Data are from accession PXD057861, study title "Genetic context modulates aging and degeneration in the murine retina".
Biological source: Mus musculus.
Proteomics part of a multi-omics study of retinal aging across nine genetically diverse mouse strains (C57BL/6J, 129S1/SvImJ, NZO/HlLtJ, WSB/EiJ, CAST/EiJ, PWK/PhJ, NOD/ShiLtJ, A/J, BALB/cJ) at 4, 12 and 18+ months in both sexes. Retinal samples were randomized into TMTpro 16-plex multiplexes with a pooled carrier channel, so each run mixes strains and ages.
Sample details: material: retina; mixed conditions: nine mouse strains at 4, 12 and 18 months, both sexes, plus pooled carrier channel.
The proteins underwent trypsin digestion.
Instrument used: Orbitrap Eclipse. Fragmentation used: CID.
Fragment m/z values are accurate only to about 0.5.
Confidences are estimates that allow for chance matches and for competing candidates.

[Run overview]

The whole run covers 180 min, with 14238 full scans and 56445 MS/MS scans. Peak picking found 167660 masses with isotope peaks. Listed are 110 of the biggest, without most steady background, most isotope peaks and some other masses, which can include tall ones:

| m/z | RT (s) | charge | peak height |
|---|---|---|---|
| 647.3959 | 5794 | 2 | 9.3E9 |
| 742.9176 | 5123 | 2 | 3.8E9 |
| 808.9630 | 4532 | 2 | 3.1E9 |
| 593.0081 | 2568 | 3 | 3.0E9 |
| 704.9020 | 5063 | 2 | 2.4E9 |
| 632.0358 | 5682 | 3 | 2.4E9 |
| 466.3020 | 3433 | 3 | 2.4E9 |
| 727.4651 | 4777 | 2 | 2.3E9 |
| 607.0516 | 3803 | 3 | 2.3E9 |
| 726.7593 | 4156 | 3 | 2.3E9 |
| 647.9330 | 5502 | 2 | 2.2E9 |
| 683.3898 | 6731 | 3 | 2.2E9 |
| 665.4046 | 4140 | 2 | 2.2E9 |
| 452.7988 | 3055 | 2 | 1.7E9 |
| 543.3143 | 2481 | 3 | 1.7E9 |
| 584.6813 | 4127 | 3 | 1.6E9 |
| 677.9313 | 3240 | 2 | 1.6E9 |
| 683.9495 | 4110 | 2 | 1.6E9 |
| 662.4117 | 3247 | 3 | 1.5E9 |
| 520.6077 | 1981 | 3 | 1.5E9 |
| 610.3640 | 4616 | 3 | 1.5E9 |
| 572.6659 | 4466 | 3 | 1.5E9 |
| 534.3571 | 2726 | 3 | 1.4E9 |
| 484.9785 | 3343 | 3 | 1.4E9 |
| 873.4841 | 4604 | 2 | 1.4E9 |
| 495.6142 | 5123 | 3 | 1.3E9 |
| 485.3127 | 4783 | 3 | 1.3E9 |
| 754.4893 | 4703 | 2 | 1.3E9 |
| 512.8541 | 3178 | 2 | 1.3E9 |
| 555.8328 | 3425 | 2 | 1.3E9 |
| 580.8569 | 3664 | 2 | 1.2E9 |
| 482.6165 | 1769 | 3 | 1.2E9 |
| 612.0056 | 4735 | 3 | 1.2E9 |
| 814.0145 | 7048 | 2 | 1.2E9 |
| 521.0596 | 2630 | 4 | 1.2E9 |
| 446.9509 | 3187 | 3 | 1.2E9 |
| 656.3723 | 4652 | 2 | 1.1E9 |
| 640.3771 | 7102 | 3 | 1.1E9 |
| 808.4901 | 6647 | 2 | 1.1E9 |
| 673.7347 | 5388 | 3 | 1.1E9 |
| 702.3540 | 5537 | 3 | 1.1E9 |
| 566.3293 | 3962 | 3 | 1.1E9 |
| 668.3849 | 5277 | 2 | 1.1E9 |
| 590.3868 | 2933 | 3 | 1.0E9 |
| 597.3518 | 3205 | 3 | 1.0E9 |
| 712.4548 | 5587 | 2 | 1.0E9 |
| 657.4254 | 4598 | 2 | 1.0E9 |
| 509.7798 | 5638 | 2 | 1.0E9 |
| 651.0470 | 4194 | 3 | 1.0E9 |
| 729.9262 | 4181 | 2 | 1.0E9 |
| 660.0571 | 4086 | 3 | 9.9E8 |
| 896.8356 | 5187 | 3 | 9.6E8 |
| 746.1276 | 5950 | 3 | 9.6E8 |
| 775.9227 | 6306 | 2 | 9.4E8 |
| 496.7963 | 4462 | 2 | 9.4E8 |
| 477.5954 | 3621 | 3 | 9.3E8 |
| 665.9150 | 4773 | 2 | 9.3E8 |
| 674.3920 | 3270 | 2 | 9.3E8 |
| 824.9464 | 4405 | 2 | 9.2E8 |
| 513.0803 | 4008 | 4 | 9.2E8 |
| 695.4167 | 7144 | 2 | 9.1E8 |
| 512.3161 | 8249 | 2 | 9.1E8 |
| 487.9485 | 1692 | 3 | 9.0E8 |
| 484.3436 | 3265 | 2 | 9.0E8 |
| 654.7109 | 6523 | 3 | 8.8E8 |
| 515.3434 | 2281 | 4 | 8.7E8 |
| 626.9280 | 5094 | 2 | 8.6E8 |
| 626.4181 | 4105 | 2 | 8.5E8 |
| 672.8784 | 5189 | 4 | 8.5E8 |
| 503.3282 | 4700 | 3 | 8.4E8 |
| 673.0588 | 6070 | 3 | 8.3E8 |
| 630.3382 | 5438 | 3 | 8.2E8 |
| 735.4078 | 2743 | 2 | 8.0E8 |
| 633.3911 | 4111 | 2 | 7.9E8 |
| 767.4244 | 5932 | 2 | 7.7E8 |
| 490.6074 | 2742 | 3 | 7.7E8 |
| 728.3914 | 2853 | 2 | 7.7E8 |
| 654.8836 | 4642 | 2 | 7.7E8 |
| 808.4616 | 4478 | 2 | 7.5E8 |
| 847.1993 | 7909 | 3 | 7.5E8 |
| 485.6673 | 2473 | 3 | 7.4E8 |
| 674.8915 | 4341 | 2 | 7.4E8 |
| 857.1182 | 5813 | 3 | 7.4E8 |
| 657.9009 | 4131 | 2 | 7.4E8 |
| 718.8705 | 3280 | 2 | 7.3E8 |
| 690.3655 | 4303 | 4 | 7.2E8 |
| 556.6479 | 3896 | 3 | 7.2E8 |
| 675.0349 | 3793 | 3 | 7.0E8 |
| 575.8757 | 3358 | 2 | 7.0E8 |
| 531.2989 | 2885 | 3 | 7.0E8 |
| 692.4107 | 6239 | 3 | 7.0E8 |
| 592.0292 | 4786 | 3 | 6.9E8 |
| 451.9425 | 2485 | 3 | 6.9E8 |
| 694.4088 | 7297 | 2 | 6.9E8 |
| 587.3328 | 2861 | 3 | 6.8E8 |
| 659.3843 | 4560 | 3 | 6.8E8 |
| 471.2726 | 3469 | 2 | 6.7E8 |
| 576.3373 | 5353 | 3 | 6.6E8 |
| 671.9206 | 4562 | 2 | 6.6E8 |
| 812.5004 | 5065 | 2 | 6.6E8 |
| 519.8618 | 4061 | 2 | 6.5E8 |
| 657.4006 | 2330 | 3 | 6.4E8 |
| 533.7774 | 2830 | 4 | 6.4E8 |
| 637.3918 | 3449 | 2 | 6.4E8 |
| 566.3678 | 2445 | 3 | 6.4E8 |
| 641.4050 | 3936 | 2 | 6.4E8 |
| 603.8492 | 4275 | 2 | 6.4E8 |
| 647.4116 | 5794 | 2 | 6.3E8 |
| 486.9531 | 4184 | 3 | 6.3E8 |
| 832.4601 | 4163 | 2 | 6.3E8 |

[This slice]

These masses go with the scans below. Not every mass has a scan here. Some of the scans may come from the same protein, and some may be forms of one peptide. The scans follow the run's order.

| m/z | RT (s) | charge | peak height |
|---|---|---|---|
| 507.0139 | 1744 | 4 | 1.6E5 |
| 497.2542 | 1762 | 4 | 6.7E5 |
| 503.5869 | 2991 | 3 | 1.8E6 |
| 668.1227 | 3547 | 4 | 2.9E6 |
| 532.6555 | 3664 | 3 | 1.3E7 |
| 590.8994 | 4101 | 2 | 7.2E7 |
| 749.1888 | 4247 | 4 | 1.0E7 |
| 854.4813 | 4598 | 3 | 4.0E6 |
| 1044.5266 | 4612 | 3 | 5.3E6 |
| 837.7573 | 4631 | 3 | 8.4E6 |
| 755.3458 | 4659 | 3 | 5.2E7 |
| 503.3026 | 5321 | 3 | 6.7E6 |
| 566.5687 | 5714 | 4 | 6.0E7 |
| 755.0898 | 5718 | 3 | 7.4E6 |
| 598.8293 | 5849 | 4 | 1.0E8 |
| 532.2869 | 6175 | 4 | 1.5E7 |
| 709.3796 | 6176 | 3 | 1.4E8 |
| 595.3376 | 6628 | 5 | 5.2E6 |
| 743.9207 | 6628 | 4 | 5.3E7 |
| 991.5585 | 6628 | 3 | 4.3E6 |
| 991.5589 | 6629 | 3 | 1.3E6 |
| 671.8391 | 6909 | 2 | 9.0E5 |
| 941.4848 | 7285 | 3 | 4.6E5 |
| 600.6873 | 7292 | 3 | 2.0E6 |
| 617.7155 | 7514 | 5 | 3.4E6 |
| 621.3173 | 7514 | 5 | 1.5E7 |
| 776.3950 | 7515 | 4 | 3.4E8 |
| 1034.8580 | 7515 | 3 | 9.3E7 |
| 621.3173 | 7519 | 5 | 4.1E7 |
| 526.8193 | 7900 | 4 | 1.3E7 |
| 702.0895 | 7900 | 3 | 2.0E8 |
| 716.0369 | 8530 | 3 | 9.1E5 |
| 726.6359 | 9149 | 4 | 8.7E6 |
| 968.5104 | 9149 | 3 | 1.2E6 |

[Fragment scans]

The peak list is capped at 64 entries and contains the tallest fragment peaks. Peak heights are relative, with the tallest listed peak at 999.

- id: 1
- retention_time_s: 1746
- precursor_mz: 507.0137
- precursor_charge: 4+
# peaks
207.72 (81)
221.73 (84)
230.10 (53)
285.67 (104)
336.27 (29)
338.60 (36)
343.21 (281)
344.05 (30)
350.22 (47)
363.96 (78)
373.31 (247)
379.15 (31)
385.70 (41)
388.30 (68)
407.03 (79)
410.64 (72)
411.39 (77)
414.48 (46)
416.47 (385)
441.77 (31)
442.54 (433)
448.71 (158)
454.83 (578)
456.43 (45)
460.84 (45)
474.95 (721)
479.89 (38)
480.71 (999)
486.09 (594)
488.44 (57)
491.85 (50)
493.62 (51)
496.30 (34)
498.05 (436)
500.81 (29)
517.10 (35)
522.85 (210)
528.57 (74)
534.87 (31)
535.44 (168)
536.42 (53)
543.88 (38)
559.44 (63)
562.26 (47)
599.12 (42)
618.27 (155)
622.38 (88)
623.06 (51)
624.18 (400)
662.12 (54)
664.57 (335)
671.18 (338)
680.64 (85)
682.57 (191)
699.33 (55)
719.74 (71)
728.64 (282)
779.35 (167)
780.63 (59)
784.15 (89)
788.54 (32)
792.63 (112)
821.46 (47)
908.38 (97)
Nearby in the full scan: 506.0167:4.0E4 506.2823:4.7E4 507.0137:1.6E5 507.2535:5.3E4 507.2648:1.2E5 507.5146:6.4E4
First choice: [TMTpro]-HQDK[TMTpro]EDESC[Carbamidomethyl]LR
Conf.: high, 99%
Protein: Phosducin (Pdc, Q9QW08)
What each peak is: y4 535.44 | y5 +E 664.57 | y6 +D 779.35 | y7 +E 908.38 | y7²⁺ 454.83 | y8²⁺ +K[TMTpro] 671.18 | y9²⁺ +D 728.64 | y9³⁺ 486.09 | y10²⁺ +Q 792.63 | b1 +[TMTpro]-H 442.54 | b1²⁺ 221.73 | b5²⁺ 624.18 | b5³⁺ 416.47 | b7³⁺ +DE 498.05 | a1 414.48 | y4+i 536.42

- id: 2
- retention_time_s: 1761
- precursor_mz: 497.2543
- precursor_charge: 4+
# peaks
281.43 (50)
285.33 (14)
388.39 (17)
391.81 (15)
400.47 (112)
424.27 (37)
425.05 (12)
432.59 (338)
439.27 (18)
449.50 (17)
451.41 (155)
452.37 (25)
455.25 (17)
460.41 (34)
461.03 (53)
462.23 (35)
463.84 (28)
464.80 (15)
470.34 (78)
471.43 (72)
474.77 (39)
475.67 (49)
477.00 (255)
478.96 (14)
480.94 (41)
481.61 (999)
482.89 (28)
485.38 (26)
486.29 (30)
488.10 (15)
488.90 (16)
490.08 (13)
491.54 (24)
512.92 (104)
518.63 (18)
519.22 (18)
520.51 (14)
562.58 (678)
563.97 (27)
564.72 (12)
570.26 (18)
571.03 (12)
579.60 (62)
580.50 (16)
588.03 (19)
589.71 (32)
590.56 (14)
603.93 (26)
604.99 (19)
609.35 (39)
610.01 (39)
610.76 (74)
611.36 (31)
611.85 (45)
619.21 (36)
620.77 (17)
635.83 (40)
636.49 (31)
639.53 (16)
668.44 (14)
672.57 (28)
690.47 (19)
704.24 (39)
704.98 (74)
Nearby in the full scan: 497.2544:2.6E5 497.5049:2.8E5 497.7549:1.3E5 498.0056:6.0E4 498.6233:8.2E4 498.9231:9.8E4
First choice: [TMTpro]-RQC[Carbamidomethyl]M[Oxidation]QDMHQK[TMTpro]
Conf.: medium, 80%
Other candidates: [TMTpro]-RQC[Carbamidomethyl]MQDM[Oxidation]HQK[TMTpro] (very low, 5%)
Protein: Phosducin (Pdc, Q9QW08)
What each peak is for the leading candidate: y1 +K[TMTpro] 451.41 | y5²⁺ 481.61 | b5²⁺ or b9³⁺ 512.92 | y1+i 452.37

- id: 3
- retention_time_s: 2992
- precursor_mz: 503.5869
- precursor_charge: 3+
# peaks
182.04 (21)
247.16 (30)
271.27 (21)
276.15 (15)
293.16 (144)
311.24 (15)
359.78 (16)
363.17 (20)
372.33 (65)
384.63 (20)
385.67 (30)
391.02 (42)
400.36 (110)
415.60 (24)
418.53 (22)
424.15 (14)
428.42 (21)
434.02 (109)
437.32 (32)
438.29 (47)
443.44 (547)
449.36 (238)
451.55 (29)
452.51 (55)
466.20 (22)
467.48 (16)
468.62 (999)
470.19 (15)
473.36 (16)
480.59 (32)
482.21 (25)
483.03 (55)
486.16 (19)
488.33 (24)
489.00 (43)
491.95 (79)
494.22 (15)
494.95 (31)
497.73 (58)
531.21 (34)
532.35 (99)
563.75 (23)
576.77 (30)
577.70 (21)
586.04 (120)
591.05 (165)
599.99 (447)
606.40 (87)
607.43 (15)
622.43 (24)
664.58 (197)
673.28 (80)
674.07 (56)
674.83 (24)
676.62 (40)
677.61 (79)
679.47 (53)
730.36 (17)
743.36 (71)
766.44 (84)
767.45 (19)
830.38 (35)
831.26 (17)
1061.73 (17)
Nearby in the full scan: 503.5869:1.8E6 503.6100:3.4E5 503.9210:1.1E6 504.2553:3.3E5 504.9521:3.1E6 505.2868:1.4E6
First choice: [TMTpro]-LNFSHGTHEY
Conf.: high, 99%
Protein: Pyruvate kinase PKM (Pkm, P52480)
What each peak is: y1 +Y 182.04 | y5 606.40 | y6 +H 743.36 | y6²⁺ 372.33 | y7 +S 830.38 | b2 +[TMTpro]-LN 532.35 | b3 +F 679.47 | b4 +S 766.44 | b5²⁺ +H 452.51 | b8²⁺ +GTH 599.99 | b8³⁺ 400.36 | b9²⁺ +E 664.58 | y2-H2O 293.16 | y6-H2O²⁺ 363.17 | b8-H2O²⁺ 591.05 | b9³⁺ or b5-H2O²⁺ 443.44 | y5+i 607.43 | b4+i 767.45 | y7+i 831.26

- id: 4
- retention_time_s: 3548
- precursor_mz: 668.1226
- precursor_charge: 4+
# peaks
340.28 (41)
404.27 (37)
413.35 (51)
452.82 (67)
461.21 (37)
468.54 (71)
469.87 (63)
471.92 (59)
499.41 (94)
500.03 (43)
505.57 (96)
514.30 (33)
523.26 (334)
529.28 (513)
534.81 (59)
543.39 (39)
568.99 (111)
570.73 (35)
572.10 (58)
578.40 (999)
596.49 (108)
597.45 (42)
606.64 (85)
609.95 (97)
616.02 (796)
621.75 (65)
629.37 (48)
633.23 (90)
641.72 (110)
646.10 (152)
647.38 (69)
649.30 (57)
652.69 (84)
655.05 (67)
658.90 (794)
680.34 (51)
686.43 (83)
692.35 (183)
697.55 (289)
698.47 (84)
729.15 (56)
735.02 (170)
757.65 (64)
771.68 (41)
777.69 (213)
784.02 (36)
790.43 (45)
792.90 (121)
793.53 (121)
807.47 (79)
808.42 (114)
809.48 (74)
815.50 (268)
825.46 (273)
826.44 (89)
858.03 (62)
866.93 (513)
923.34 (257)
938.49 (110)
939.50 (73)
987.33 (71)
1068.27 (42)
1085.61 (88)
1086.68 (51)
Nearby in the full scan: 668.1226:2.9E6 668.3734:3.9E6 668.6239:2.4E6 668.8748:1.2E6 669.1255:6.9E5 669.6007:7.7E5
First choice: [TMTpro]-PK[TMTpro]PHSEAGTAFIQTQQLHA
Conf.: high, 99%
Protein: Pyruvate kinase PKM (Pkm, P52480)
What each peak is: y3 +LHA 340.28 | y4 +Q 468.54 | y5 +Q 596.49 | y6 +T 697.55 | y7 +Q 825.46 | y7²⁺ 413.35 | y8 +I 938.49 | y8²⁺ 469.87 | y9 +F 1085.61 | y9²⁺ 543.39 | y11²⁺ +TA 629.37 | b9²⁺ 757.65 | b9³⁺ 505.57 | b10³⁺ +A 529.28 | b11²⁺ +F 866.93 | b12²⁺ +I 923.34 | b12³⁺ 616.02 | b13²⁺ +Q 987.33 | b14³⁺ +T 692.35 | b15³⁺ +Q 735.02 | b16³⁺ +Q 777.69 | b17³⁺ +L 815.50 | y7-H2O 807.47 | y7-NH3 808.42 | y5+i 597.45 | y6+i 698.47 | y7-NH3+i 809.48 | y7+i 826.44 | y8+i 939.50 | y9+i 1086.68

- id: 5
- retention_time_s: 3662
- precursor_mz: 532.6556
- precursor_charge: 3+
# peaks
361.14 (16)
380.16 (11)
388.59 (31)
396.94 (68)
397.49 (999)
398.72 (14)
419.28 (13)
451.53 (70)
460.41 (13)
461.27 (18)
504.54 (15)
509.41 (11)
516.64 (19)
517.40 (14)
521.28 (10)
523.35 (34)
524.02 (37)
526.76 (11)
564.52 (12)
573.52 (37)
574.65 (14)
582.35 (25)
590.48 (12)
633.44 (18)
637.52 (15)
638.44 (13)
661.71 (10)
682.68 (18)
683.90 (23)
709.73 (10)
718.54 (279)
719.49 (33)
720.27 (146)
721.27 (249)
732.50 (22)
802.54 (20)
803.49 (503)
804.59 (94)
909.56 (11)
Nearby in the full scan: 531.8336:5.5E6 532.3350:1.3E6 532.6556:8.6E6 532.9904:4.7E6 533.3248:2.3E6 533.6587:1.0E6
First choice: [TMTpro]-GVINDWRK[TMTpro]
Conf.: fairly high, 85%
Protein: Phosducin (Pdc, Q9QW08)
What each peak is: y1 +K[TMTpro] 451.53 | y3²⁺ +WR 397.49 | b5 803.49 | b7²⁺ +WR 573.52 | b5+i 804.59

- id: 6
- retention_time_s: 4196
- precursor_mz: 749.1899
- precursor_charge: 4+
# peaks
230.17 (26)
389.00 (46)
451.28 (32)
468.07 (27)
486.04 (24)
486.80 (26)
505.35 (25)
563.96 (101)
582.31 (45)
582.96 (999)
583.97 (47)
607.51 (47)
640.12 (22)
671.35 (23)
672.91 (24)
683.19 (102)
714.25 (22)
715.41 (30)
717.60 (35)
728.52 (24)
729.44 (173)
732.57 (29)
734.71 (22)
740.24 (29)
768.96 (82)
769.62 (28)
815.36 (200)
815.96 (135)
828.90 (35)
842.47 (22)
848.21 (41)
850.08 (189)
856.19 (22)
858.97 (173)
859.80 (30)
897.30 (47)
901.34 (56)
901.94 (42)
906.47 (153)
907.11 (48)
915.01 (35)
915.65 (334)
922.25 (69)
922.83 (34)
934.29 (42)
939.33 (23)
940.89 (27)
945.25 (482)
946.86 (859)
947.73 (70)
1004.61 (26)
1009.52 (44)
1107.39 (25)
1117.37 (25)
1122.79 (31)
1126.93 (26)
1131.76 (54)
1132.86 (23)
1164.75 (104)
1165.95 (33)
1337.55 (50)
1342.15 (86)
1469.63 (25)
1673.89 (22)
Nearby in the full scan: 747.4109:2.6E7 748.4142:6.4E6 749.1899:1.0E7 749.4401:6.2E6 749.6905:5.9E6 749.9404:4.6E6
First choice: [TMTpro]-FK[TMTpro]LESEDGDSIPPSK[TMTpro]K[TMTpro]
Conf.: high, 99%
Protein: Phosducin (Pdc, Q9QW08)
What each peak is: y1 +K[TMTpro] 451.28 | y3²⁺ +SK[TMTpro] 486.04 | y5 +PP 1164.75 | y5²⁺ 582.96 | y7²⁺ +SI 683.19 | y9²⁺ +GD 768.96 | b4²⁺ 563.96 | b5²⁺ +S 607.51 | b7²⁺ +ED 729.44 | b9²⁺ +GD 815.36 | b10²⁺ +S 858.97 | b11²⁺ +I 915.65 | b10-H2O²⁺ 850.08 | b11-H2O²⁺ 906.47

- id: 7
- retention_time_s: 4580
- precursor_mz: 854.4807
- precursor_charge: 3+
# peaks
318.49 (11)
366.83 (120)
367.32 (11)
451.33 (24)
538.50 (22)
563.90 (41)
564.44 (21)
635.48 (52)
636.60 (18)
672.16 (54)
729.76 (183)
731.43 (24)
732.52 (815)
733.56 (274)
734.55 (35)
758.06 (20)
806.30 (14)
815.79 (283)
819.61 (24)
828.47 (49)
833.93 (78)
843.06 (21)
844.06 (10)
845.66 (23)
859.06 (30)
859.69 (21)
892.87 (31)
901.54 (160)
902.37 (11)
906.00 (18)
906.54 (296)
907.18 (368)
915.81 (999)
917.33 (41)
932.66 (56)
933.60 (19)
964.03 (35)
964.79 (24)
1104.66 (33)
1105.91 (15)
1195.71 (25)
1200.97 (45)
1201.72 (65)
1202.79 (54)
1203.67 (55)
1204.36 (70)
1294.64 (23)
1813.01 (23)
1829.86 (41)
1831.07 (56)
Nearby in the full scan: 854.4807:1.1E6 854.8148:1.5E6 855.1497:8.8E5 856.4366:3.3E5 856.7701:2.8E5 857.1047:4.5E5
Compared with scan 6, this peptide measures about 432.31 Da lighter. The peaks in common include that scan's b4²⁺, b7²⁺, b9²⁺, b10²⁺, b11²⁺ and y1. Moved by the same mass, divided by the ion's charge: that scan's y5 to 732.52 (y4 here), y5²⁺ to 366.83 (y4²⁺ here).
First choice: [TMTpro]-FK[TMTpro]LESEDGDSIPPSK[TMTpro]
Conf.: high, 99%
Protein: Phosducin (Pdc, Q9QW08)
What each peak is: y1 +K[TMTpro] 451.33 | y2 +S 538.50 | y3 +P 635.48 | y4 +P 732.52 | y4²⁺ 366.83 | y5 +I 845.66 | y6 +S 932.66 | y8 +GD 1104.66 | b4²⁺ 563.90 | b6²⁺ +SE 672.16 | b7²⁺ +D 729.76 | b8²⁺ +G 758.06 | b9²⁺ +D 815.79 | b10²⁺ +S 859.06 | b11 +I 1829.86 | b11²⁺ 915.81 | b12²⁺ +P 964.03 | y9-H2O 1201.72 | b5-H2O 1195.71 | b11-NH3 1813.01 | b11-H2O²⁺ 906.54 | y3+i 636.60 | y4+i 733.56 | y6+i 933.60 | y9-H2O+i 1202.79

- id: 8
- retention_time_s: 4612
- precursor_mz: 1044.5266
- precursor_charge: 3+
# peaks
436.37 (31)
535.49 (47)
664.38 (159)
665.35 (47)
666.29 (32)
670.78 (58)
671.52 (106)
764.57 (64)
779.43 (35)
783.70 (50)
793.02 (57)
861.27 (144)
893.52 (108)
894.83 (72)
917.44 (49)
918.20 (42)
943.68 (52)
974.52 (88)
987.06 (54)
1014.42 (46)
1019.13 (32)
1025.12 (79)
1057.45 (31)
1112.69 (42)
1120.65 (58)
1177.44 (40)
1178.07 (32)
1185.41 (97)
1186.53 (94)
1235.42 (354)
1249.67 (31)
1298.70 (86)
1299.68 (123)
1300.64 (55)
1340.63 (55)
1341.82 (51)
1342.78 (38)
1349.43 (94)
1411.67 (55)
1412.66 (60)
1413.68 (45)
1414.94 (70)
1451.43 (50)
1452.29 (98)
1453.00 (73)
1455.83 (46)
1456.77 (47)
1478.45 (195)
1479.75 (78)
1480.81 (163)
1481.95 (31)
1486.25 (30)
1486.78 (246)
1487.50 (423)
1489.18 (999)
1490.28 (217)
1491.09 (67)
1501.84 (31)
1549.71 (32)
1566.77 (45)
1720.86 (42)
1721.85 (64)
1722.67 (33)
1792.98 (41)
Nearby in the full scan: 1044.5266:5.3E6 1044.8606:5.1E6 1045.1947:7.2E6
Relative to scan 1, the neutral mass is about 1106.53 Da heavier. Recurring here: that scan's y4, y5 and y6. Moved by the same mass, divided by the ion's charge: that scan's b5²⁺ to 1177.44 (b14²⁺ here).
First choice: [TMTpro]-MSIQEYELIHQDK[TMTpro]EDESC[Carbamidomethyl]LR
Conf.: high, 99%
Protein: Phosducin (Pdc, Q9QW08)
What each peak is: y4 535.49 | y5 +E 664.38 | y6 +D 779.43 | y8 +K[TMTpro]E 1340.63 | y9 +D 1455.83 | y11 +HQ 1720.86 | y11²⁺ 861.27 | y12²⁺ +I 917.44 | b1 +[TMTpro]-M 436.37 | b4 +SIQ 764.57 | b5 +E 893.52 | b7 +YE 1185.41 | b8 +L 1298.70 | b9 +I 1411.67 | b13²⁺ 1112.69 | b14²⁺ +E 1177.44 | y10-NH3 1566.77 | y5+i 665.35 | y8+i 1341.82 | b9+i 1412.66 | y9+i 1456.77

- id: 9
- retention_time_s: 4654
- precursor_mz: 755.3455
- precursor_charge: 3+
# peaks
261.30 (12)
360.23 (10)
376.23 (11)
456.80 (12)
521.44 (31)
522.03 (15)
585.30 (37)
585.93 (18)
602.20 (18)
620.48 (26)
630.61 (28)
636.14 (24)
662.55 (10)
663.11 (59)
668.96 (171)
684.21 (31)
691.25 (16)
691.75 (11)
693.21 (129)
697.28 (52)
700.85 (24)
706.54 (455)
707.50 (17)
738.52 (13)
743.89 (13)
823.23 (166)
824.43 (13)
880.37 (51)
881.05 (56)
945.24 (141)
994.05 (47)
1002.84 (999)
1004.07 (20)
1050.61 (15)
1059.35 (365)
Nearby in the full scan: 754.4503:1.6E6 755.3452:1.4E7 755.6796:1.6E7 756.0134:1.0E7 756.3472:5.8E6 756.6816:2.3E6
First choice: [TMTpro]-EIHDLEQTNMEDEDIE
Conf.: high, 99%
Protein: Phosducin (Pdc, Q9QW08)
What each peak is: b6²⁺ 521.44 | b7²⁺ +Q 585.30 | b8²⁺ +T 636.14 | b9²⁺ +N 693.21 | b11²⁺ +ME 823.23 | b13²⁺ +DE 945.24 | b14²⁺ +D 1002.84 | b15²⁺ +I 1059.35

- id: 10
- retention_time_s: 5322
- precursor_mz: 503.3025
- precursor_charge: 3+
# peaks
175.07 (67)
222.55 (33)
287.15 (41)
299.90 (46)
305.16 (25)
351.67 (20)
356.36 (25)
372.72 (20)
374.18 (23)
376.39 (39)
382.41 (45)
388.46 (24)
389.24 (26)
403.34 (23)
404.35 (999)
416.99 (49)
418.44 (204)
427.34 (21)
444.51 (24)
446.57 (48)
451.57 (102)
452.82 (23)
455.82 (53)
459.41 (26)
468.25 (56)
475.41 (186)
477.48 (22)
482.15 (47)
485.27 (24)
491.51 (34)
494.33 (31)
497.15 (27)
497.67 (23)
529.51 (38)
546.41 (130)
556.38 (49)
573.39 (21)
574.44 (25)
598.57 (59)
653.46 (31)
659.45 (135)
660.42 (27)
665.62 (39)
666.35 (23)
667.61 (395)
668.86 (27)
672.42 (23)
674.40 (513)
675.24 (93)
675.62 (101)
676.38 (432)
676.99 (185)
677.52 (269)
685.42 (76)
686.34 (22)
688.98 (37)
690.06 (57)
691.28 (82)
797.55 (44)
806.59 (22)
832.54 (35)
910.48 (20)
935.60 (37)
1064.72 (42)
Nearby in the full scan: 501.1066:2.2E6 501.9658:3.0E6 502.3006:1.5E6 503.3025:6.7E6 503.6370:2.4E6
First choice: [TMTpro]-LQLFEELRR
Conf.: high, 99%
Protein: Pyruvate kinase PKM (Pkm, P52480)
What each peak is: y1 +R 175.07 | y4 +ELR 573.39 | y4²⁺ 287.15 | b1 +[TMTpro]-L 418.44 | b2 +Q 546.41 | b3 +L 659.45 | b4 +F 806.59 | b5 +E 935.60 | b6 +E 1064.72 | b8²⁺ +LR 667.61 | y3-NH3 427.34 | b3+i 660.42

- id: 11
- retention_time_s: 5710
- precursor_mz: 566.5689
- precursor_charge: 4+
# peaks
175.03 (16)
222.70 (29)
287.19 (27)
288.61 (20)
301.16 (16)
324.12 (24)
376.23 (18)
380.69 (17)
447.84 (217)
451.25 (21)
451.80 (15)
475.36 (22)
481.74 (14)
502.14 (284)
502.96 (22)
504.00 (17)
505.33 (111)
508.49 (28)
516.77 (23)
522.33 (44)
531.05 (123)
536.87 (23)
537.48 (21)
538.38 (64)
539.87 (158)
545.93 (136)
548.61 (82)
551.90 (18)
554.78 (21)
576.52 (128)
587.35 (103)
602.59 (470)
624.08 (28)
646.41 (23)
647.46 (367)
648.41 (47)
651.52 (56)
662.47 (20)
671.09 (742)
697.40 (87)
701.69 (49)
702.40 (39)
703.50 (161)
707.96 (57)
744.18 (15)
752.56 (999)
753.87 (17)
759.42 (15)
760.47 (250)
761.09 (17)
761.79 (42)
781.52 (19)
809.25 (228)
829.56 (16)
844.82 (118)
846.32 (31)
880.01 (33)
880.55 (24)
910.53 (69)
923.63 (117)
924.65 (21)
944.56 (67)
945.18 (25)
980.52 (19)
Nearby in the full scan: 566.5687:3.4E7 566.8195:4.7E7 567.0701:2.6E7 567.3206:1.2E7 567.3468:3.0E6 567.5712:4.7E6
First choice: [TMTpro]-AEAAIYHLQLFEELRR
Conf.: high, 99%
Protein: Pyruvate kinase PKM (Pkm, P52480)
What each peak is: y3²⁺ +LRR 222.70 | y5 +EE 702.40 | y8²⁺ +QLF 545.93 | y9²⁺ +L 602.59 | y10²⁺ +H 671.09 | y10³⁺ 447.84 | y11²⁺ +Y 752.56 | y11³⁺ 502.14 | y12²⁺ +I 809.25 | y12³⁺ 539.87 | y13²⁺ +A 844.82 | y14²⁺ +A 880.01 | b2 +[TMTpro]-AE 505.33 | b3 +A 576.52 | b4 +A 647.46 | b5 +I 760.47 | b6 +Y 923.63 | b7²⁺ +H 531.05 | b9²⁺ +LQ 651.52 | b10²⁺ +L 707.96 | b13²⁺ +FEE 910.53 | b15³⁺ +LR 697.40 | y8-H2O²⁺ 536.87 | b8²⁺ or y14³⁺ 587.35 | b4+i 648.41 | b6+i 924.65

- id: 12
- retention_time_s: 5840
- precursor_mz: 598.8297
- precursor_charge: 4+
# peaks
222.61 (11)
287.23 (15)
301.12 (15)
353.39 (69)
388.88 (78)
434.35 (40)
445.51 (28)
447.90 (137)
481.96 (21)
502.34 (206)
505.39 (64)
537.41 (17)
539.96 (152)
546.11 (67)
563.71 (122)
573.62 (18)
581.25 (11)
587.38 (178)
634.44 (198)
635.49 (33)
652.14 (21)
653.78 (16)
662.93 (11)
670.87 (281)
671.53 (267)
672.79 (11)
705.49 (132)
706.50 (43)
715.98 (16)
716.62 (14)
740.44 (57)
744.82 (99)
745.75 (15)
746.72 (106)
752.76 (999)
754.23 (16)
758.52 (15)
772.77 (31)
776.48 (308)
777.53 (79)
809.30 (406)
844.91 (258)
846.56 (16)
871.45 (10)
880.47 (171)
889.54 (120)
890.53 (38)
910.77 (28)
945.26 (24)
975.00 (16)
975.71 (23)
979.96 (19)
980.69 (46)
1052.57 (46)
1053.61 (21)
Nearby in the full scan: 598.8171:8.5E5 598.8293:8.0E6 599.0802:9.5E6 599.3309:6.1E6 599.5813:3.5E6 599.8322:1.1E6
Compared with scan 11, this peptide measures about 129.04 Da heavier. The peaks in common include scan 11's y10²⁺, y10³⁺, y11²⁺, y11³⁺, y12²⁺, y12³⁺, y13²⁺ and y14²⁺. Moved by the same mass: scan 11's b2 to 634.44 (b3 here), b3 to 705.49 (b4 here), b4 to 776.48 (b5 here), b5 to 889.54 (b6 here), b6 to 1052.57 (b7 here).
First choice: [TMTpro]-EAEAAIYHLQLFEELRR
Conf.: high, 99%
Protein: Pyruvate kinase PKM (Pkm, P52480)
What each peak is: y7²⁺ 481.96 | y8²⁺ +Q 546.11 | y10²⁺ +HL 670.87 | y10³⁺ 447.90 | y11²⁺ +Y 752.76 | y11³⁺ 502.34 | y12²⁺ +I 809.30 | y12³⁺ 539.96 | y13²⁺ +A 844.91 | y13³⁺ 563.71 | y14²⁺ +A 880.47 | y14³⁺ 587.38 | b1 +[TMTpro]-E 434.35 | b2 +A 505.39 | b3 +E 634.44 | b4 +A 705.49 | b5 +A 776.48 | b6 +I 889.54 | b7 +Y 1052.57 | b9²⁺ +HL 652.14 | b11²⁺ +QL 772.77 | b13²⁺ +FE 910.77 | b3+i 635.49 | b4+i 706.50 | b5+i 777.53 | b6+i 890.53 | b7+i 1053.61

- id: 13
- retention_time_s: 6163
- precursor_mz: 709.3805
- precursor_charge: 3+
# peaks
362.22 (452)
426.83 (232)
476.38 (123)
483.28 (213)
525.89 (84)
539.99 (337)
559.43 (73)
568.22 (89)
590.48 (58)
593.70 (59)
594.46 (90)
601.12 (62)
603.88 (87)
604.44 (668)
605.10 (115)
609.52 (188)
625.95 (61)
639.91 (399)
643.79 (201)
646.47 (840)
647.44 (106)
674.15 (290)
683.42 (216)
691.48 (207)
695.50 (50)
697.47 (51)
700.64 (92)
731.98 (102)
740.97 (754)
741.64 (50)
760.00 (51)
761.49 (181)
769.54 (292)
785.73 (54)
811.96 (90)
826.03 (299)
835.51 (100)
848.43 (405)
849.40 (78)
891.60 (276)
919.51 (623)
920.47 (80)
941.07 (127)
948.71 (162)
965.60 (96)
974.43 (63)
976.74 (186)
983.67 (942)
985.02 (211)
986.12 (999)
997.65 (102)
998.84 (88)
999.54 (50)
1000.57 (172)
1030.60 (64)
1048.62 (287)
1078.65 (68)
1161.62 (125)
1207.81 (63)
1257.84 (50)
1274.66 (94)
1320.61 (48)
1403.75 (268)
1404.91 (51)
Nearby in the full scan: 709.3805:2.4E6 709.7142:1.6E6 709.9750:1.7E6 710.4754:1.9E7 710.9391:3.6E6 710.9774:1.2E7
First choice: [TMTpro]-RFDEILEASDGIMVAR
Conf.: high, 99%
Protein: Pyruvate kinase PKM (Pkm, P52480)
What each peak is: y4 476.38 | y6 +GI 646.47 | y7 +D 761.49 | y8 +S 848.43 | y9 +A 919.51 | y10 +E 1048.62 | y11 +L 1161.62 | y12 +I 1274.66 | y13 +E 1403.75 | y14²⁺ +D 760.00 | b3²⁺ +[TMTpro]-RFD 362.22 | b4²⁺ +E 426.83 | b5 +I 965.60 | b5²⁺ 483.28 | b6 +L 1078.65 | b6²⁺ 539.99 | b7 +E 1207.81 | b7²⁺ 604.44 | b8²⁺ +A 639.91 | b9²⁺ +S 683.42 | b10²⁺ +D 740.97 | b11²⁺ +G 769.54 | b12²⁺ +I 826.03 | b13²⁺ +M 891.60 | b14²⁺ +V 941.07 | b15²⁺ +A 976.74 | y10-H2O 1030.60 | b2-H2O 590.48 | b4-NH3 835.51 | b10-H2O²⁺ 731.98 | a3 695.50 | y6+i 647.44 | y8+i 849.40 | y9+i 920.47 | y13+i 1404.91

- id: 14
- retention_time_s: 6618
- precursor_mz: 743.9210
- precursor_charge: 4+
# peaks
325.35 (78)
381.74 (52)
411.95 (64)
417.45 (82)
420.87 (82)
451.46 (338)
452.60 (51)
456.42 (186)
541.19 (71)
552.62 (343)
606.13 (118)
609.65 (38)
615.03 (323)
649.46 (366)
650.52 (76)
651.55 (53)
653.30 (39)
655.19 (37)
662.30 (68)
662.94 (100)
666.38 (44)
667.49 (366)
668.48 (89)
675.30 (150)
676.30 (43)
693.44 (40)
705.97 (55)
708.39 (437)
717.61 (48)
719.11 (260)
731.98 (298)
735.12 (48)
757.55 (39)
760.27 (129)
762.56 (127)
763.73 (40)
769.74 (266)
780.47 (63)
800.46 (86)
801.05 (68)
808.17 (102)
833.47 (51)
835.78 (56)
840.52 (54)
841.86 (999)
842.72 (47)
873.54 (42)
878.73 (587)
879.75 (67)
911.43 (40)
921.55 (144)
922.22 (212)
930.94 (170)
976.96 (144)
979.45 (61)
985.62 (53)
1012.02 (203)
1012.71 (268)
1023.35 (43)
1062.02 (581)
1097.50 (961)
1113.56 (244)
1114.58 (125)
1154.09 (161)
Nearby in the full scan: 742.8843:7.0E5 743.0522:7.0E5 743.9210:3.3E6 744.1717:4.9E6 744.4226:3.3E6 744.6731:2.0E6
First choice: [TMTpro]-ATESFASDPILYRPVAVALDTK[TMTpro]
Conf.: high, 99%
Protein: Pyruvate kinase PKM (Pkm, P52480)
What each peak is: y1 +K[TMTpro] 451.46 | y2 +T 552.62 | y3 +D 667.49 | y4 +L 780.47 | y9²⁺ 609.65 | y14²⁺ 930.94 | b4 693.44 | b5 +F 840.52 | b5²⁺ 420.87 | b6 +A 911.43 | b6²⁺ 456.42 | b8 +SD 1113.56 | b11²⁺ +PIL 719.11 | b12²⁺ +Y 800.46 | b13²⁺ +R 878.73 | b15²⁺ +PV 976.96 | b16²⁺ +A 1012.02 | b17²⁺ +V 1062.02 | b18²⁺ +A 1097.50 | b19²⁺ +L 1154.09 | y4-H2O 762.56 | y11-H2O²⁺ 760.27 | y1+i 452.60 | y3+i 668.48 | y4-H2O+i 763.73 | b8+i 1114.58

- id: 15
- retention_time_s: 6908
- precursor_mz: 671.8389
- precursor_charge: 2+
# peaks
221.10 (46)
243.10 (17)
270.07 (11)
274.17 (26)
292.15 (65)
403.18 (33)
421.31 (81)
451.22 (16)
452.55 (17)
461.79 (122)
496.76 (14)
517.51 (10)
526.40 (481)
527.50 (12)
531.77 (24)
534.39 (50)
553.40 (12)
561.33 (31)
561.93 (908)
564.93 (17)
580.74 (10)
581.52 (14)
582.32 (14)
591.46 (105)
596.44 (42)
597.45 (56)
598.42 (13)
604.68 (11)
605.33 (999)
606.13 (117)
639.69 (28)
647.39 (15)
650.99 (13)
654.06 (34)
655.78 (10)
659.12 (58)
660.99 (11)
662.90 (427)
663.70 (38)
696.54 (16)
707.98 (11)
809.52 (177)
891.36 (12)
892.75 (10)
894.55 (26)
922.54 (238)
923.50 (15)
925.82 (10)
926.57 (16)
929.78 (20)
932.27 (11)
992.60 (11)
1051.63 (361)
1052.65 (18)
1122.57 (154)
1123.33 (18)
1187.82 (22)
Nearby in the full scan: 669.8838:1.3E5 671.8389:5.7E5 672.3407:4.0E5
First choice: [TMTpro]-FDEILEASD
Conf.: high, 99%
Protein: Pyruvate kinase PKM (Pkm, P52480)
What each peak is: y2 +SD 221.10 | y3 +A 292.15 | y4 +E 421.31 | y5 +L 534.39 | b4 809.52 | b5 +L 922.54 | b6 +E 1051.63 | b7 +A 1122.57 | y3-H2O 274.17 | y4-H2O 403.18 | a5 894.55 | precursor-H2O²⁺ 662.90 | b5+i 923.50 | b6+i 1052.65

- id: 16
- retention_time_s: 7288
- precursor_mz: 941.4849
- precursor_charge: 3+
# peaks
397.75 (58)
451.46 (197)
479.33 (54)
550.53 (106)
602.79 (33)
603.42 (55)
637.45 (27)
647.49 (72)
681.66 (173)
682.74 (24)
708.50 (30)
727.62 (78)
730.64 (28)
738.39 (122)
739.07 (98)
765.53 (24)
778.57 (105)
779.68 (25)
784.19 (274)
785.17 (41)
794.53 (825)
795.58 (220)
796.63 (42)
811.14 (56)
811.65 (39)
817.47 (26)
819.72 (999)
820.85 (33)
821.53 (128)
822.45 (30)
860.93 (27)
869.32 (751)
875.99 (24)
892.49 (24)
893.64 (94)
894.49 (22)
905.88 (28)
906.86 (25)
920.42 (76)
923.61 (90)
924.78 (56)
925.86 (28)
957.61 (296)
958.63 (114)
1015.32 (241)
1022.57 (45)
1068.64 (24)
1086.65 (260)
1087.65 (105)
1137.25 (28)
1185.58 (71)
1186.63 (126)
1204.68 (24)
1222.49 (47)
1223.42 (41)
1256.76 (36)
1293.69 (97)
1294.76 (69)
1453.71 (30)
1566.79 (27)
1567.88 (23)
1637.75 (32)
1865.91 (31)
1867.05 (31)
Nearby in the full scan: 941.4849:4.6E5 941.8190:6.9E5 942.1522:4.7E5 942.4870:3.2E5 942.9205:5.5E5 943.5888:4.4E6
First choice: [TMTpro]-GC[Carbamidomethyl]DALNSSLAC[Carbamidomethyl]LAVEYPM[Oxidation]VK[TMTpro]
Conf.: high, 98%
Protein: Phosducin (Pdc, Q9QW08)
What each peak is: y1 +K[TMTpro] 451.46 | y2 +V 550.53 | y4 +PM[Oxidation] 794.53 | y4²⁺ 397.75 | y5 +Y 957.61 | y5²⁺ 479.33 | y6 +E 1086.65 | y7 +V 1185.58 | y8 +A 1256.76 | y10²⁺ +C[Carbamidomethyl]L 765.53 | b3 +[TMTpro]-GC[Carbamidomethyl]D 637.45 | b4 +A 708.50 | b5 +L 821.53 | b7 +NS 1022.57 | b10 +SLA 1293.69 | b10²⁺ 647.49 | b11 +C[Carbamidomethyl] 1453.71 | b11²⁺ 727.62 | b12 +L 1566.79 | b12²⁺ 784.19 | b13 +A 1637.75 | b13²⁺ 819.72 | b14²⁺ +V 869.32 | b15 +E 1865.91 | b16²⁺ +Y 1015.32 | b18²⁺ +PM[Oxidation] 1137.25 | b19²⁺ +V 1186.63 | y6-H2O 1068.64 | b9-H2O 1204.68 | y4+i 795.58 | b5+i 822.45 | y5+i 958.63 | y6+i 1087.65 | b10+i 1294.76 | b12+i 1567.88 | b15+i 1867.05

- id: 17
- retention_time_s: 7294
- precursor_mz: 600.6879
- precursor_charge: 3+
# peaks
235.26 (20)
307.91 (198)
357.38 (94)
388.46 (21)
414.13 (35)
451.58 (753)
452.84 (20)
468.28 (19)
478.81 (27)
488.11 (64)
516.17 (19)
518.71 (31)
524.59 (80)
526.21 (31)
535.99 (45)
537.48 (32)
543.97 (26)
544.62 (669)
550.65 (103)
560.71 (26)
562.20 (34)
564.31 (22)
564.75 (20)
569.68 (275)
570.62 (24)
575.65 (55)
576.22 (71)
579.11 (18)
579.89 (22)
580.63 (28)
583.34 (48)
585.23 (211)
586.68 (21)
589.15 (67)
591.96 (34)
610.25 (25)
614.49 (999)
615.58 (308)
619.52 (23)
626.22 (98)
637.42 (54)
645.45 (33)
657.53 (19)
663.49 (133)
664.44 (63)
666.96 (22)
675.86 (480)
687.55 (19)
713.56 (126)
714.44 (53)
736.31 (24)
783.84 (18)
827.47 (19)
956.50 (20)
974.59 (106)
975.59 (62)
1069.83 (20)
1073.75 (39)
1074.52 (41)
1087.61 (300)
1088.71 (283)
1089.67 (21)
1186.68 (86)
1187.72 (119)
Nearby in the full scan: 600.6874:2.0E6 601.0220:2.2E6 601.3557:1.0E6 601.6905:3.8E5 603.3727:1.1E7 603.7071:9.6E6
First choice: FSTDVLPTLLVYK[TMTpro]
Conf.: high, 99%
Protein: Phosducin (Pdc, Q9QW08)
What each peak is: y1 +K[TMTpro] 451.58 | y2 +Y 614.49 | y2²⁺ 307.91 | y3 +V 713.56 | y3²⁺ 357.38 | y7²⁺ 569.68 | y8²⁺ +L 626.22 | b2 +FS 235.26 | b6 663.49 | b9 +PTL 974.59 | b10 +L 1087.61 | b10²⁺ 544.62 | b11 +V 1186.68 | b6-H2O 645.45 | b11-H2O²⁺ 585.23 | y9²⁺ or b12²⁺ 675.86 | y2+i 615.58 | b6+i 664.44 | y3+i 714.44 | b9+i 975.59

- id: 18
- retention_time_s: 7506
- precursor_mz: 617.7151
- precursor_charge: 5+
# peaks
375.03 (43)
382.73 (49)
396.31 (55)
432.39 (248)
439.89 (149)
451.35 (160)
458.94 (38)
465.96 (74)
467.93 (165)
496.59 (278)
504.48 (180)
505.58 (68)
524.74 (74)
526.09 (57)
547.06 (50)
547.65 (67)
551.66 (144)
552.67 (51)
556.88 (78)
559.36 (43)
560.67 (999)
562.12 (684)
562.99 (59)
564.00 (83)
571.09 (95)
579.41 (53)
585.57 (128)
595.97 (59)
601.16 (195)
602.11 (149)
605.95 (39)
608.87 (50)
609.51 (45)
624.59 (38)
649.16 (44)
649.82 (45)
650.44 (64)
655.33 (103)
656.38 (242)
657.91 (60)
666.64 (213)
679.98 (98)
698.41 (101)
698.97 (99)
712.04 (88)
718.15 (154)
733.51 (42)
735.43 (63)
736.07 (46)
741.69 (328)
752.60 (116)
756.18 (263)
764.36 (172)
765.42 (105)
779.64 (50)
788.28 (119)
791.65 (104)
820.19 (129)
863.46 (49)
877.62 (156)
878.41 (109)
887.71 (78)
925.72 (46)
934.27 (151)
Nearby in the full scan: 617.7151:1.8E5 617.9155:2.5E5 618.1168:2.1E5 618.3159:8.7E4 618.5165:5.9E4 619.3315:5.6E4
First choice: unidentified

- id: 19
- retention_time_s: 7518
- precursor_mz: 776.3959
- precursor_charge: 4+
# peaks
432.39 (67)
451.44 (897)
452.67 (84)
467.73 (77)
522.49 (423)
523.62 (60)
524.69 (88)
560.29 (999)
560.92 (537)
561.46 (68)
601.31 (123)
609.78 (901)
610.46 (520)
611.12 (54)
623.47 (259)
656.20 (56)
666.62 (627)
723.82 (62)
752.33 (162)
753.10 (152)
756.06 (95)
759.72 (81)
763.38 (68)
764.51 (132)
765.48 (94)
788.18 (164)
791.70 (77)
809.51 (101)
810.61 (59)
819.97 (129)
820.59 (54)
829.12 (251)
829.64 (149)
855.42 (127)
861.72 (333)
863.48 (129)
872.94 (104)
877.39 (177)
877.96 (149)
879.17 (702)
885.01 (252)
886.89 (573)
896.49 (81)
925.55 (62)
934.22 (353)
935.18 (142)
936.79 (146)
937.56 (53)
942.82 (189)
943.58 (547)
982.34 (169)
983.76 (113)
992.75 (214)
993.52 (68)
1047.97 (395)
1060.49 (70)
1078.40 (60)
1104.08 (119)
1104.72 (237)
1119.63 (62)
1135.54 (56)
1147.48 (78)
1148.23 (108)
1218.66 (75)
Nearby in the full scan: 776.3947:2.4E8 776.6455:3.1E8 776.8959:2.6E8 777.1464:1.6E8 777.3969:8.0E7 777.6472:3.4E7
First choice: [TMTpro]-AEGSDVANAVLDGADC[Carbamidomethyl]IMLSGETAK[TMTpro]
Conf.: high, 99%
Protein: Pyruvate kinase PKM (Pkm, P52480)
What each peak is: y1 +K[TMTpro] 451.44 | y2 +A 522.49 | y3 +T 623.47 | y5 +GE 809.51 | y6 +S 896.49 | y13²⁺ 829.12 | y14²⁺ +D 886.89 | y16²⁺ +VL 992.75 | b5 764.51 | b6 +V 863.48 | b9 +ANA 1119.63 | b10 +V 1218.66 | b11²⁺ +L 666.62 | b14²⁺ +DGA 788.18 | b16²⁺ +DC[Carbamidomethyl] 925.55 | b17²⁺ +I 982.34 | b18²⁺ +M 1047.97 | b19²⁺ +L 1104.08 | y13-H2O²⁺ 819.97 | y16-H2O²⁺ 983.76 | y4 or b13²⁺ 752.33 | y2+i 523.62 | y5+i 810.61

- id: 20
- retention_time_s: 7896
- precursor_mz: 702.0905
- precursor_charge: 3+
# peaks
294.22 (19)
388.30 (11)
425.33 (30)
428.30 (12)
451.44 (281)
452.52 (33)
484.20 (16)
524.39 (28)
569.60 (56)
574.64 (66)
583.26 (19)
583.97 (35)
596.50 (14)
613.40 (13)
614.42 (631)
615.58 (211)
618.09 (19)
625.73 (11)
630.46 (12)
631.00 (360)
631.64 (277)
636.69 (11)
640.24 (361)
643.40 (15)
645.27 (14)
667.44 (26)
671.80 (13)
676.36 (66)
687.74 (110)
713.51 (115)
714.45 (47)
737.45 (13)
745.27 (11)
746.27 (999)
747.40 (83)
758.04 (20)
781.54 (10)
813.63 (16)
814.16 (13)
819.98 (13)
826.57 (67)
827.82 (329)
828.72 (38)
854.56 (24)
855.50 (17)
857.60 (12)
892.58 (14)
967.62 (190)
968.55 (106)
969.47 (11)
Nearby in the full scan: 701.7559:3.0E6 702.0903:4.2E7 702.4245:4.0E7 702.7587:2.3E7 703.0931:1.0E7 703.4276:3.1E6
Compared with scan 17, this peptide measures about 304.21 Da heavier. Recurring here: that scan's y1, y2, y3 and y7²⁺. Shifted by that mass: scan 17's b6 to 967.62.
First choice: [TMTpro]-FSTDVLPTLLVYK[TMTpro]
Conf.: high, 99%
Protein: Phosducin (Pdc, Q9QW08)
What each peak is: y1 +K[TMTpro] 451.44 | y2 +Y 614.42 | y3 +V 713.51 | y4 +L 826.57 | y7²⁺ +PTL 569.60 | b5 854.56 | b6 +L 967.62 | b9²⁺ +PTL 640.24 | b11²⁺ +LV 746.27 | b12²⁺ +Y 827.82 | b9-H2O²⁺ 631.00 | b10-H2O²⁺ 687.74 | y1+i 452.52 | y2+i 615.58 | y3+i 714.45 | b6+i 968.55

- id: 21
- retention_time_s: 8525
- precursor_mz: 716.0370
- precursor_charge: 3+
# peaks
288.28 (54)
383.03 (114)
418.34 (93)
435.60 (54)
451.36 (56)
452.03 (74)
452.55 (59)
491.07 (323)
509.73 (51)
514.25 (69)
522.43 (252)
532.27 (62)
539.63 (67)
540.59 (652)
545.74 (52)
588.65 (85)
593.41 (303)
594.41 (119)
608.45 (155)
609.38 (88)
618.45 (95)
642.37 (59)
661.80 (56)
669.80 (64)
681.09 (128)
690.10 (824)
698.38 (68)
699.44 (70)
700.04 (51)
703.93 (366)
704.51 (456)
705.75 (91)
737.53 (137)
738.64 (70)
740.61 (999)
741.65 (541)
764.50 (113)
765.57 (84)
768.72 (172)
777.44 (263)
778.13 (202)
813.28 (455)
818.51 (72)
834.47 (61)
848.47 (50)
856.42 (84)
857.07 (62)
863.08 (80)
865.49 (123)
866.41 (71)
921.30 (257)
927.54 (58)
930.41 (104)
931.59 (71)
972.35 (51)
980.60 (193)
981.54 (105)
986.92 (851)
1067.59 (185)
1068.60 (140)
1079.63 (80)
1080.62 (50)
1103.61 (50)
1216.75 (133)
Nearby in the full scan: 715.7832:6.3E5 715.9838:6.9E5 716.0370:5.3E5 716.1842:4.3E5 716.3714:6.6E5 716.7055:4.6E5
First choice: [TMTpro]-FGVEQDVD[Dehydrated]MVFASFIR
Conf.: fairly high, 90%
Protein: Pyruvate kinase PKM (Pkm, P52480)
What each peak is: y2 +IR 288.28 | y4 +SF 522.43 | y5 +A 593.41 | y6 +F 740.61 | y9 +D[Dehydrated]MV 1067.59 | b3 +[TMTpro]-FGV 608.45 | b4 +E 737.53 | b5 +Q 865.49 | b6 +D 980.60 | b6²⁺ 491.07 | b7 +V 1079.63 | b7²⁺ 540.59 | b10²⁺ +D[Dehydrated]MV 703.93 | b11²⁺ +F 777.44 | b12²⁺ +A 813.28 | b13²⁺ +S 856.42 | b14²⁺ +F 930.41 | b15²⁺ +I 986.92 | y3-NH3 418.34 | b11-H2O²⁺ 768.72 | b14-H2O²⁺ 921.30 | y5+i 594.41 | b4+i 738.64 | y6+i 741.65 | b5+i 866.41 | b6+i 981.54 | y9+i 1068.60 | b7+i 1080.62

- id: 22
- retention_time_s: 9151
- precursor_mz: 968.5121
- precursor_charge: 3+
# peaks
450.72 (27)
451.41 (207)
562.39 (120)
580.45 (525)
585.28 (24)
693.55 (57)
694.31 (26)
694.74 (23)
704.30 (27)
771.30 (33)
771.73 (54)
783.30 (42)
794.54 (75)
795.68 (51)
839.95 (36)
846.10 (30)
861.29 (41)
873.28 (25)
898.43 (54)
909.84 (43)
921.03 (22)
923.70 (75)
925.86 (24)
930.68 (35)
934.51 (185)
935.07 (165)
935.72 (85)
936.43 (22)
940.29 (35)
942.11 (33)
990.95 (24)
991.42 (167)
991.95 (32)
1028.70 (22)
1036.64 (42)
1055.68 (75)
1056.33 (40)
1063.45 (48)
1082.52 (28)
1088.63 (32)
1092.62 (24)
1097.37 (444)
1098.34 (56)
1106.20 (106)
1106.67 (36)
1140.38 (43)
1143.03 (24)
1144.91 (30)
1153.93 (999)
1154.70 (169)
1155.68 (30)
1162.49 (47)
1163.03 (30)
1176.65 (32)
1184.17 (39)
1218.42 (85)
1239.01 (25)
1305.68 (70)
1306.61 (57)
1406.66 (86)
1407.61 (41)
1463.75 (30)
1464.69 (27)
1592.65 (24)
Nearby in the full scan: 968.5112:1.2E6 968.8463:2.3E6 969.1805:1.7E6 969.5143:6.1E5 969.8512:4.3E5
First choice: [TMTpro]-YGFVYELETGEQFLETIEK[TMTpro]
Conf.: high, 99%
Protein: Phosducin (Pdc, Q9QW08)
What each peak is: y1 +K[TMTpro] 451.41 | y2 +E 580.45 | y3 +I 693.55 | y4 +T 794.54 | y5 +E 923.70 | y6 +L 1036.64 | y13²⁺ 921.03 | b5 934.51 | b7 +EL 1176.65 | b8 +E 1305.68 | b9 +T 1406.66 | b10 +G 1463.75 | b14²⁺ 991.42 | b15²⁺ +E 1055.68 | b16²⁺ +T 1106.20 | y2-H2O 562.39 | b16-H2O²⁺ 1097.37 | b17-H2O²⁺ 1153.93 | b18-H2O²⁺ or y18²⁺ 1218.42 | b8+i 1306.61 | b9+i 1407.61 | b10+i 1464.69

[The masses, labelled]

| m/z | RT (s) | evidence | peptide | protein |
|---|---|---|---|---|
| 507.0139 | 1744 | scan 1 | [TMTpro]-HQDK[TMTpro]EDESC[Carbamidomethyl]LR | Pdc |
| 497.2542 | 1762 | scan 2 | [TMTpro]-RQC[Carbamidomethyl]M[Oxidation]QDMHQK[TMTpro] (site uncertain) | Pdc |
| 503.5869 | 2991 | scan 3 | [TMTpro]-LNFSHGTHEY | Pkm |
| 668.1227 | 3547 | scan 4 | [TMTpro]-PK[TMTpro]PHSEAGTAFIQTQQLHA | Pkm |
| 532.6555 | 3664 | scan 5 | [TMTpro]-GVINDWRK[TMTpro] | Pdc |
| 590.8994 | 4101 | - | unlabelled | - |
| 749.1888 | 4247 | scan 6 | [TMTpro]-FK[TMTpro]LESEDGDSIPPSK[TMTpro]K[TMTpro] | Pdc |
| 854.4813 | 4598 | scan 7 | [TMTpro]-FK[TMTpro]LESEDGDSIPPSK[TMTpro] | Pdc |
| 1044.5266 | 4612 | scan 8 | [TMTpro]-MSIQEYELIHQDK[TMTpro]EDESC[Carbamidomethyl]LR | Pdc |
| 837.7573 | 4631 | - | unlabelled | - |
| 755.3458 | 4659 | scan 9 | [TMTpro]-EIHDLEQTNMEDEDIE | Pdc |
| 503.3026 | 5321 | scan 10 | [TMTpro]-LQLFEELRR | Pkm |
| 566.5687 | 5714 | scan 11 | [TMTpro]-AEAAIYHLQLFEELRR | Pkm |
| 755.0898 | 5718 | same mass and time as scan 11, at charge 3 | [TMTpro]-AEAAIYHLQLFEELRR | Pkm |
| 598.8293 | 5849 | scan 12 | [TMTpro]-EAEAAIYHLQLFEELRR | Pkm |
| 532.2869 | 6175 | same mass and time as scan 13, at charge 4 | [TMTpro]-RFDEILEASDGIMVAR | Pkm |
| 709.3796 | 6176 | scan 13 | [TMTpro]-RFDEILEASDGIMVAR | Pkm |
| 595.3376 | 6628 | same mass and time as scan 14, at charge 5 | [TMTpro]-ATESFASDPILYRPVAVALDTK[TMTpro] | Pkm |
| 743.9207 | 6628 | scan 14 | [TMTpro]-ATESFASDPILYRPVAVALDTK[TMTpro] | Pkm |
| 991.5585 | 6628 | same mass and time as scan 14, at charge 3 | [TMTpro]-ATESFASDPILYRPVAVALDTK[TMTpro] | Pkm |
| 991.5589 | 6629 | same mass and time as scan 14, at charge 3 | [TMTpro]-ATESFASDPILYRPVAVALDTK[TMTpro] | Pkm |
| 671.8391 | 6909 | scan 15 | [TMTpro]-FDEILEASD | Pkm |
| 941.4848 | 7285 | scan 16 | [TMTpro]-GC[Carbamidomethyl]DALNSSLAC[Carbamidomethyl]LAVEYPM[Oxidation]VK[TMTpro] | Pdc |
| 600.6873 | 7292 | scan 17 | FSTDVLPTLLVYK[TMTpro] | Pdc |
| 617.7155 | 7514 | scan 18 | unlabelled | - |
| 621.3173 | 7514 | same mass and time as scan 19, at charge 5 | [TMTpro]-AEGSDVANAVLDGADC[Carbamidomethyl]IMLSGETAK[TMTpro] | Pkm |
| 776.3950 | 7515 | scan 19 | [TMTpro]-AEGSDVANAVLDGADC[Carbamidomethyl]IMLSGETAK[TMTpro] | Pkm |
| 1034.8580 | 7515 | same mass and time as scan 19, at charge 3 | [TMTpro]-AEGSDVANAVLDGADC[Carbamidomethyl]IMLSGETAK[TMTpro] | Pkm |
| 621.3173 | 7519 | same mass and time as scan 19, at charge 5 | [TMTpro]-AEGSDVANAVLDGADC[Carbamidomethyl]IMLSGETAK[TMTpro] | Pkm |
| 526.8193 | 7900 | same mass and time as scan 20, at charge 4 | [TMTpro]-FSTDVLPTLLVYK[TMTpro] | Pdc |
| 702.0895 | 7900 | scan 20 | [TMTpro]-FSTDVLPTLLVYK[TMTpro] | Pdc |
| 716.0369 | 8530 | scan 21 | [TMTpro]-FGVEQDVD[Dehydrated]MVFASFIR | Pkm |
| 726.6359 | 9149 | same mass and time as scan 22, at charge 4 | [TMTpro]-YGFVYELETGEQFLETIEK[TMTpro] | Pdc |
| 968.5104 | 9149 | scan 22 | [TMTpro]-YGFVYELETGEQFLETIEK[TMTpro] | Pdc |

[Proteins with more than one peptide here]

- Scans 1, 2, 5, 6, 7, 8, 9, 16, 17, 20 and 22: 10 peptides of Phosducin (Pdc, Q9QW08). These scans cover residues 24-47, 70-89, 93-102, 109-127, 145-164, 179-191 and 229-244 of its 244 residues.
- Scans 3, 4, 10, 11, 12, 13, 14, 15, 19 and 21: 10 peptides of Pyruvate kinase PKM (Pkm, P52480). These scans cover residues 2-20, 74-83, 94-115, 231-246, 279-294, 343-367 and 384-400 of its 531 residues.